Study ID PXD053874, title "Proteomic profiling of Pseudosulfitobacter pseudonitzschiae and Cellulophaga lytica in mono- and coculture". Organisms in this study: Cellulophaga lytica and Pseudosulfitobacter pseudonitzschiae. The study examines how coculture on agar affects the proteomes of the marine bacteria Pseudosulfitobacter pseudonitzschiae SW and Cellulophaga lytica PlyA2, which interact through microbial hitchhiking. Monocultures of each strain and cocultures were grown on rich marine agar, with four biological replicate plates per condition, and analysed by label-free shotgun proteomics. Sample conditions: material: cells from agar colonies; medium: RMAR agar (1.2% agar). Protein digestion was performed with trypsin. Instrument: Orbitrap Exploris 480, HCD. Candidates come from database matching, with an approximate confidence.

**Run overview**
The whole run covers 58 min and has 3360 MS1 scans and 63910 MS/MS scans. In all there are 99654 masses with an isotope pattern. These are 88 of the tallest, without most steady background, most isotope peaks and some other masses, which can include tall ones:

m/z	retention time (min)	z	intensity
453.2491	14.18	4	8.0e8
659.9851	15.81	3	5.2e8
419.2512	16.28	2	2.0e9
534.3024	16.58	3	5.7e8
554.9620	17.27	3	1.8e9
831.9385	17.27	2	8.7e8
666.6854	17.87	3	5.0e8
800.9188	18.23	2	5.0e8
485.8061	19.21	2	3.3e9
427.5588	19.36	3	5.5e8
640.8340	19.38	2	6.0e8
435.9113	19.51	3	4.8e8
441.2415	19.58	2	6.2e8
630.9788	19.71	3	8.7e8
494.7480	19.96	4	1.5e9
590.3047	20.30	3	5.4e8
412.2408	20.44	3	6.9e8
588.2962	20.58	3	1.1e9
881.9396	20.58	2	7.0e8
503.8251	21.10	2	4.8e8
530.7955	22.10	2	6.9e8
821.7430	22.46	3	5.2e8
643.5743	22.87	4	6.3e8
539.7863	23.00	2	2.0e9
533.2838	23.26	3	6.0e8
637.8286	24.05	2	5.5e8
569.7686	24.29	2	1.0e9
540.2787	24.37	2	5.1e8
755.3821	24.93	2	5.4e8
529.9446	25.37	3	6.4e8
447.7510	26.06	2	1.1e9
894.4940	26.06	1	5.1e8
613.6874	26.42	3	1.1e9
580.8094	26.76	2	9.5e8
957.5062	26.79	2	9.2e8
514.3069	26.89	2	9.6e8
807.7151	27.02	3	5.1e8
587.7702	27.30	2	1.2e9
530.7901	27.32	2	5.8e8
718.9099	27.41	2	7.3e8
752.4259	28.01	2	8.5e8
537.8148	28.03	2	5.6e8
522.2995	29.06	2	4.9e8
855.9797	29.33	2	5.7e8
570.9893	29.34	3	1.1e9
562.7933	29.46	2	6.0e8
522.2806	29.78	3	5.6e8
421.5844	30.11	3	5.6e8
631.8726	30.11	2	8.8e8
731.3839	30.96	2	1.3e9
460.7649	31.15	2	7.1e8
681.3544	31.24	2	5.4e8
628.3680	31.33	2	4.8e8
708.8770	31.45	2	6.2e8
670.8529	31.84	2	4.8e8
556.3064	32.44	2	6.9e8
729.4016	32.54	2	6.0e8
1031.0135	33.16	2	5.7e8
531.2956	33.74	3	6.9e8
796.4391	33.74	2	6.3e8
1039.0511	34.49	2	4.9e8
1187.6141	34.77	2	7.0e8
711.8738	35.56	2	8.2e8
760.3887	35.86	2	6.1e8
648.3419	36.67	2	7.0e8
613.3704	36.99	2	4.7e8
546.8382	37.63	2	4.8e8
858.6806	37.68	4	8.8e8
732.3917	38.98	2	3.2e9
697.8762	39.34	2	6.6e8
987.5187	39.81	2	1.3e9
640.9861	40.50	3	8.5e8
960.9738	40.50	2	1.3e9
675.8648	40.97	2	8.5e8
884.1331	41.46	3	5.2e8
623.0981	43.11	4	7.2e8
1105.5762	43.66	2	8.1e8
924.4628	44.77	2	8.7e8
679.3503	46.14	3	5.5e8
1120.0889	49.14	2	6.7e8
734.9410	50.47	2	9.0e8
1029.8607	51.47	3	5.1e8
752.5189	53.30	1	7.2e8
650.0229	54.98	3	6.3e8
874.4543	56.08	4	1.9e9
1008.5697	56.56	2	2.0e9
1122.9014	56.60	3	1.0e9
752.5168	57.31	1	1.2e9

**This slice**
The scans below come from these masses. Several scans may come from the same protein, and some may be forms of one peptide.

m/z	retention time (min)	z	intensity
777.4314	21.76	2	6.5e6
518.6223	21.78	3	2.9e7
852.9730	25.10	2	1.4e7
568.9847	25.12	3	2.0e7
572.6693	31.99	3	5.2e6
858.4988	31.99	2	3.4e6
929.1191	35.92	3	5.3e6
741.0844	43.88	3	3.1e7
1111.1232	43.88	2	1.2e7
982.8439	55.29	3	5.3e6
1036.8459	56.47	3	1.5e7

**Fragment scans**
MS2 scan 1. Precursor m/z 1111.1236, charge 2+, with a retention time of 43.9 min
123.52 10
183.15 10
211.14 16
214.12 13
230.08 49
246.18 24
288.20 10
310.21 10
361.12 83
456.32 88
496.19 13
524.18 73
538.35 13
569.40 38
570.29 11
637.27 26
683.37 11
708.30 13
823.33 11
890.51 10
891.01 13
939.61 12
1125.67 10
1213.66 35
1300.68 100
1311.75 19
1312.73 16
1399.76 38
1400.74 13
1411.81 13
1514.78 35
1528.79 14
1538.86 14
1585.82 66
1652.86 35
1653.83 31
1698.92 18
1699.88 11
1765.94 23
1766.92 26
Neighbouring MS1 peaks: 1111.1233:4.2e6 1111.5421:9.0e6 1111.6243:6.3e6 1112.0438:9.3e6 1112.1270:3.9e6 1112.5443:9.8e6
Peaks accounted for:
y4 456.32
y5 569.40
b15 1652.86
y2 246.18
b16 1765.94
y11 1311.75
y13 1538.86
b3 214.12
y15++ isotope 891.01
b7 683.37
b6 570.29
y15++ 890.51
int(PIV) 310.21
y10 1125.67
Possible identities:
* AAAIDQLQVWADRVDIPIVK - 99%
Further peaks fit a co-eluting peptide: DNMYIADVSTPAQMFHILR (2+, m/z 1111.54): b2 230.08, y2 288.20, b3 361.12, b4 524.18, y4 538.35, b5 637.27, b6 708.30, b7 823.33, y10 1213.66, y11 1300.68, y12 1399.76, y13 1514.78, y14 1585.82

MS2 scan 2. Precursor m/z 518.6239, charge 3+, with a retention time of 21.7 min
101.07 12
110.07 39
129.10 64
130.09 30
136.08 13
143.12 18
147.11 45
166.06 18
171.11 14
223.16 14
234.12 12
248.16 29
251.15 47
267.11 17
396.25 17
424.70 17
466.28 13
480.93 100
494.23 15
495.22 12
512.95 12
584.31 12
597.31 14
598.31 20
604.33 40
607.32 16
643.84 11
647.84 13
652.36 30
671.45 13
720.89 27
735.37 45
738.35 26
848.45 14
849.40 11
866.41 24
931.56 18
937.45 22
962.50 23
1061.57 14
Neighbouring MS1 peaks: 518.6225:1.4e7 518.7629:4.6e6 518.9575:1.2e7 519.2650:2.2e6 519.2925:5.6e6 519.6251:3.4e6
Peaks accounted for:
y12+++ 480.93
y1-H2O 129.10
b2 251.15
y6 735.37
y1 147.11
y5 604.33
Imm-H 110.07
y1-NH3 130.09
y11++ 652.36
y2 248.16
y12++ 720.89
y8 962.50
b10++ 597.31
a2 223.16
y9 1061.57
y7 848.45
parent-NH3+++ 512.95
y11-NH3++ 643.84
Possible identities:
* LHNKVNLMNELTK - 99%
Further peaks fit a co-eluting peptide: VAQMLSMEK (2+, m/z 518.76): b2 171.11, y4 494.23, y6 738.35, y7 866.41, y8 937.45

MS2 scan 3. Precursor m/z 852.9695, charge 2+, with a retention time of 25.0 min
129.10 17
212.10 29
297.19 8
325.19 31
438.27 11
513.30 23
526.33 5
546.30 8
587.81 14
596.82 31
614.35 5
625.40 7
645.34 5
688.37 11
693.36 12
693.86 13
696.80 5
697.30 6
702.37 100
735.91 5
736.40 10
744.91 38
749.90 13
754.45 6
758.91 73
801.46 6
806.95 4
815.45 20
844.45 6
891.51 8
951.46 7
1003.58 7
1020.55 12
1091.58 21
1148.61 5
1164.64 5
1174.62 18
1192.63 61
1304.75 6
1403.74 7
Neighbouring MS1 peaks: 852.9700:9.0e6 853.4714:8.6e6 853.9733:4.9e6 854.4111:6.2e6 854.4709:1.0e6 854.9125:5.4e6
Peaks accounted for:
b7 702.37
y8-H2O 815.45
y1-H2O 129.10
y10 1003.58
parent-NH3++ 844.45
y13 1304.75
Possible identities:
* ATEVTSLAVTKLDGTAK - 50%

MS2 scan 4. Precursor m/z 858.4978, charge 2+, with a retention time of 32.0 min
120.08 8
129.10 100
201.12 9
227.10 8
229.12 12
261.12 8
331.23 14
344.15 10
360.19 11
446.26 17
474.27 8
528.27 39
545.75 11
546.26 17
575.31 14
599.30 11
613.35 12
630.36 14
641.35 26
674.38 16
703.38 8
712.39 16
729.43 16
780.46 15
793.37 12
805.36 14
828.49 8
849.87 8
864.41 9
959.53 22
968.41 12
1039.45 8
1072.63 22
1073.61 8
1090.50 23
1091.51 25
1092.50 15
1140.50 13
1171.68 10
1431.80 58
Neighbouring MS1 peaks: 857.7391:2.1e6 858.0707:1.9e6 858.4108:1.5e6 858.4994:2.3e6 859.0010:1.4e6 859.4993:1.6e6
Peaks accounted for:
a2 129.10
y14 1431.80
y10 959.53
y11 1072.63
y8 729.43
y8-NH3 712.39
y15++ 780.46
y7 630.36
b12-NH3++ 613.35
y12 1171.68
int(PYVIMV) 703.38
int(PY) 261.12
y5 474.27
y9 828.49
Possible identities:
* GVKPYVIMVVGVNGVGK - 99%

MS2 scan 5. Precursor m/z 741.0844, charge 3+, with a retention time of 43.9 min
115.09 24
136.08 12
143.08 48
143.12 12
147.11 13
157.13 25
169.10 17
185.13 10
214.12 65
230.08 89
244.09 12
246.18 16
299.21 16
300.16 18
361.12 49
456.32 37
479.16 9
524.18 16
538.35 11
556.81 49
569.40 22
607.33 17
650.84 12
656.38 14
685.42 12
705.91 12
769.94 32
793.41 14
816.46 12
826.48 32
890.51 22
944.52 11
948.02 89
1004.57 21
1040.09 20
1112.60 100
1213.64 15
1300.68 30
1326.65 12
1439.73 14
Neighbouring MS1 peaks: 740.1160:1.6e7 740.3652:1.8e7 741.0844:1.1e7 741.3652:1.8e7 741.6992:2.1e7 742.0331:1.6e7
Same neutral mass as scan 1, at another charge and at about the same time. Shared peaks include that scan's b3, y2, y4, y5 and y15++.
Peaks accounted for:
y16++ 948.02
b3 214.12
b2 143.08
y4 456.32
y13++ 769.94
y14++ 826.48
int(AI-CO) 157.13
a2 115.09
y5 569.40
y15++ 890.51
y17++ 1004.57
y18++ 1040.09
int(AID) 300.16
y2 246.18
y11++ 656.38
y1 147.11
y12++ 705.91
int(DQ) 244.09
int(AI) 185.13
Possible identities:
* AAAIDQLQVWADRVDIPIVK - 99%
Further peaks fit a co-eluting peptide: DNMYIADVSTPAQMFHILR (3+, m/z 741.36): b2 230.08, b3 361.12, b4 524.18, y4 538.35, y5 685.42, y6 816.46, y7 944.52, y9 1112.60, y10 1213.64, y11 1300.68

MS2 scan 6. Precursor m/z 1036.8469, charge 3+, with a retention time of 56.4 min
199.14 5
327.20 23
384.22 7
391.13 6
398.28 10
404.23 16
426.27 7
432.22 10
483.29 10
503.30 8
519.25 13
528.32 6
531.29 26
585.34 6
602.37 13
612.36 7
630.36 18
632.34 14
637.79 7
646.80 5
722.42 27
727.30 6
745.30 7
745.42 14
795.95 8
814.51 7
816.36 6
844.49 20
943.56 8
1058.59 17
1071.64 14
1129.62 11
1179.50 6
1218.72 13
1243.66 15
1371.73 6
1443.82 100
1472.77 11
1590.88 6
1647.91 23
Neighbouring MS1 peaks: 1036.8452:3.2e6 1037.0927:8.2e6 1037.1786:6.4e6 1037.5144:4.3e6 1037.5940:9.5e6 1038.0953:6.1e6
Peaks accounted for:
y8 844.49
y10 1058.59
y4 404.23
y12 1243.66
y6 632.34
y7 745.42
y5 519.25
y11 1129.62
y14 1472.77
y9 943.56
y13 1371.73
b9 816.36
b12 1179.50
b8-H2O 727.30
b4 391.13
Possible identities:
* MGSDPASVAFDTLSSAVTQNADVVIIDTAGR - 90%
Further peaks fit a co-eluting peptide: VVAGVGFPQFSAVLEVAAAIK (2+, m/z 1037.09): b2 199.14, b4 327.20, b5 426.27, b6 483.29, b7 630.36, y8 814.51, y11 1071.64, y12 1218.72, y14 1443.82, y15 1590.88, y16 1647.91

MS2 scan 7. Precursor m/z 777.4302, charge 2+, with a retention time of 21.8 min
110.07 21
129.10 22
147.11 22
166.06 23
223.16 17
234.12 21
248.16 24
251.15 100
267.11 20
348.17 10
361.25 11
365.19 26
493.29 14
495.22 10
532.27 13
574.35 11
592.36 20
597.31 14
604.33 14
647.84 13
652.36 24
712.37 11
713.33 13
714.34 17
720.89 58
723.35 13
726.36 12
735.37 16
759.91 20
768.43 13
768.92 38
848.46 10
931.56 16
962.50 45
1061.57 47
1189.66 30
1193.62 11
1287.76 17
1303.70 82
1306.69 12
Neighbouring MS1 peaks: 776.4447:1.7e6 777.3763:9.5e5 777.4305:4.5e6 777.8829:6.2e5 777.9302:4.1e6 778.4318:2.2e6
The same neutral mass as scan 2, at another charge and at about the same time. Shared peaks include scan 2's y2, y5, y6, y7, y8, y9, y11++ and y12++.
Peaks accounted for:
b2 251.15
y11 1303.70
y12++ 720.89
y9 1061.57
y8 962.50
parent-NH3++ 768.92
y10 1189.66
b3 365.19
y2 248.16
y11++ 652.36
y1-H2O 129.10
y1 147.11
Imm-H 110.07
b5 592.36
a2 223.16
y6 735.37
b4 493.29
y5 604.33
b10++ 597.31
parent-H2O++ 768.43
b11 1306.69
b5-H2O 574.35
y3 361.25
b10 1193.62
y12-NH3++ 712.37
b3-NH3 348.17
y7 848.46
Possible identities:
* LHNKVNLMNELTK - 99%

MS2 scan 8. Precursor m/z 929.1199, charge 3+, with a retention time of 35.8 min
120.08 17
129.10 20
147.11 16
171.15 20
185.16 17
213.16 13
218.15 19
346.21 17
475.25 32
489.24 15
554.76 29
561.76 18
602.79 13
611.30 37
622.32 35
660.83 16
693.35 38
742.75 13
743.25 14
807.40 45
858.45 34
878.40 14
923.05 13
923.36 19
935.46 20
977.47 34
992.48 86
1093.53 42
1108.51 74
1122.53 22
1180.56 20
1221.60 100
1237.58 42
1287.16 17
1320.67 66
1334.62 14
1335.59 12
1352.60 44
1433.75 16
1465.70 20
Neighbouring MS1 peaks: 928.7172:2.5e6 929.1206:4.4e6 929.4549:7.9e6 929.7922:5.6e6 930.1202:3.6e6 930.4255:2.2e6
Peaks accounted for:
b11 1221.60
y9 992.48
b10 1108.51
b12 1320.67
y7 807.40
y13 1352.60
y12 1237.58
y10 1093.53
y6 693.35
b11++ 611.30
y5 622.32
b9 977.47
y4 475.25
b10++ 554.76
y14 1465.70
y1-H2O 129.10
a2 171.15
y11 1180.56
y8 935.46
y2 218.15
y3 346.21
Imm-F 120.08
int(LV-CO) 185.16
y1 147.11
b12++ 660.83
b13 1433.75
b9++ 489.24
b8 878.40
b11-NH3++ 602.79
int(LV) 213.16
y13-NH3 1335.59
Possible identities:
* VVDNTPHDVMLVLDGSTGQNAFEQAK - 99%

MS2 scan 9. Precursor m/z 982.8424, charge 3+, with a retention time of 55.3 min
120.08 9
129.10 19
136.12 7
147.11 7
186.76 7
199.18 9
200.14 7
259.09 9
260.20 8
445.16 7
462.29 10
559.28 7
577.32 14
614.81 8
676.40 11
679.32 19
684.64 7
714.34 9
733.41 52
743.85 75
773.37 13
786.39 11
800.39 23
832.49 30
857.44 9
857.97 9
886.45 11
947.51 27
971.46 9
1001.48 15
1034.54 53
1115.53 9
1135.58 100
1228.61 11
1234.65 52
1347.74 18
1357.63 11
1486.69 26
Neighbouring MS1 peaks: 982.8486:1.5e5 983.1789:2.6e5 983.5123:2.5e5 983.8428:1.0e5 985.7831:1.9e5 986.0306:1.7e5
Peaks accounted for:
y11 1135.58
b13++ 743.85
y10 1034.54
y7 733.41
y12 1234.65
y9 947.51
b13 1486.69
b14++ 800.39
b12++ 679.32
y1-H2O 129.10
y13 1347.74
b9 1001.48
y5 577.32
b7 773.37
b11 1228.61
b8 886.45
y4 462.29
b10 1115.53
int(EE) 259.09
b11++ 614.81
y2 260.20
b5 559.28
y1 147.11
Possible identities:
* TKVDDDVLDNLEEILVTSDVGVDTTLK - 99%

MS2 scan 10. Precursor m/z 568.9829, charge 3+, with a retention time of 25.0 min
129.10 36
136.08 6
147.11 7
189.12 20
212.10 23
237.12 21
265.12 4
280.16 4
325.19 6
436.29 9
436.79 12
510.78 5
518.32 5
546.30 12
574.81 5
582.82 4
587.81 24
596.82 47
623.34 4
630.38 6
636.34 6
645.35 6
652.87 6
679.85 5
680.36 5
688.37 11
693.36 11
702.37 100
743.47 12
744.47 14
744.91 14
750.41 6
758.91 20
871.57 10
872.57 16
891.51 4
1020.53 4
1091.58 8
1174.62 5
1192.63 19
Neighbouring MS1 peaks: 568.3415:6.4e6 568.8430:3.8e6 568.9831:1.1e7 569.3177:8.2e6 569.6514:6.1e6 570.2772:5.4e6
Peaks accounted for:
b7 702.37
y1-H2O 129.10
y5-H2O++ 237.12
y1 147.11
y13++ 652.87
Possible identities:
* ATEVTSLAVTKLDGTAK - 60%

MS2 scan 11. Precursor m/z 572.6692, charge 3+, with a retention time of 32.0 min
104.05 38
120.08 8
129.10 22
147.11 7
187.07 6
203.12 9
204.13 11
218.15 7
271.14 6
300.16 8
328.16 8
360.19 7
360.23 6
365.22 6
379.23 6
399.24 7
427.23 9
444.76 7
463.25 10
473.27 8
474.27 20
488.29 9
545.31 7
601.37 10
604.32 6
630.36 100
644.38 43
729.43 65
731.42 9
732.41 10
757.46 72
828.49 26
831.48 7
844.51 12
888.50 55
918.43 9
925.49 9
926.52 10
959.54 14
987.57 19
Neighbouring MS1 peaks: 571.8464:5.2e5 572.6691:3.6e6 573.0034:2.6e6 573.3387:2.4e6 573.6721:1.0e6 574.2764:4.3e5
The same neutral mass as scan 4, at another charge and at about the same time. Recurring here: that scan's y5, y7, y8, y9 and y10.
Peaks accounted for:
y7 630.36
b7 757.46
y8 729.43
b8 888.50
b6 644.38
Imm-M 104.05
y9 828.49
a2 129.10
y5 474.27
b9 987.57
y10 959.54
y2 204.13
int(VKPY) 488.29
int(PYVI) 473.27
int(GVNG) 328.16
b8++ 444.76
int(PYV) 360.19
y1 147.11
b5 545.31
b7++ 379.23
y8++ 365.22
y4 360.23
int(GVN) 271.14
int(PYVIM) 604.32
Possible identities:
* GVKPYVIMVVGVNGVGK - 99%

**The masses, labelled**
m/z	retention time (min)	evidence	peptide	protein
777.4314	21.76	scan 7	LHNKVNLMNELTK	ftsY
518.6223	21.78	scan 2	LHNKVNLMNELTK	ftsY
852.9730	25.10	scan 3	ATEVTSLAVTKLDGTAK (uncertain)	ftsY, if the peptide is right
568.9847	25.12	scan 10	ATEVTSLAVTKLDGTAK (uncertain)	ftsY, if the peptide is right
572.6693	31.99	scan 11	GVKPYVIMVVGVNGVGK	ftsY
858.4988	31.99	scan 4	GVKPYVIMVVGVNGVGK	ftsY
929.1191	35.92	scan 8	VVDNTPHDVMLVLDGSTGQNAFEQAK	ftsY
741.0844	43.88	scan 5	AAAIDQLQVWADRVDIPIVK	ftsY
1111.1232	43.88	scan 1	AAAIDQLQVWADRVDIPIVK	ftsY
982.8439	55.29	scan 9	TKVDDDVLDNLEEILVTSDVGVDTTLK	ftsY
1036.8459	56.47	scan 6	MGSDPASVAFDTLSSAVTQNADVVIIDTAGR	ftsY

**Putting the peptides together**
- Scans 1, 2, 4, 5, 6, 7, 8, 9 and 11: 6 peptides of Signal recognition particle receptor FtsY (ftsY, F0R9J1). These scans cover residues 39-65, 113-129, 157-176, 179-222 and 230-255 of its 320 residues. Scans 3 and 10 may belong here too.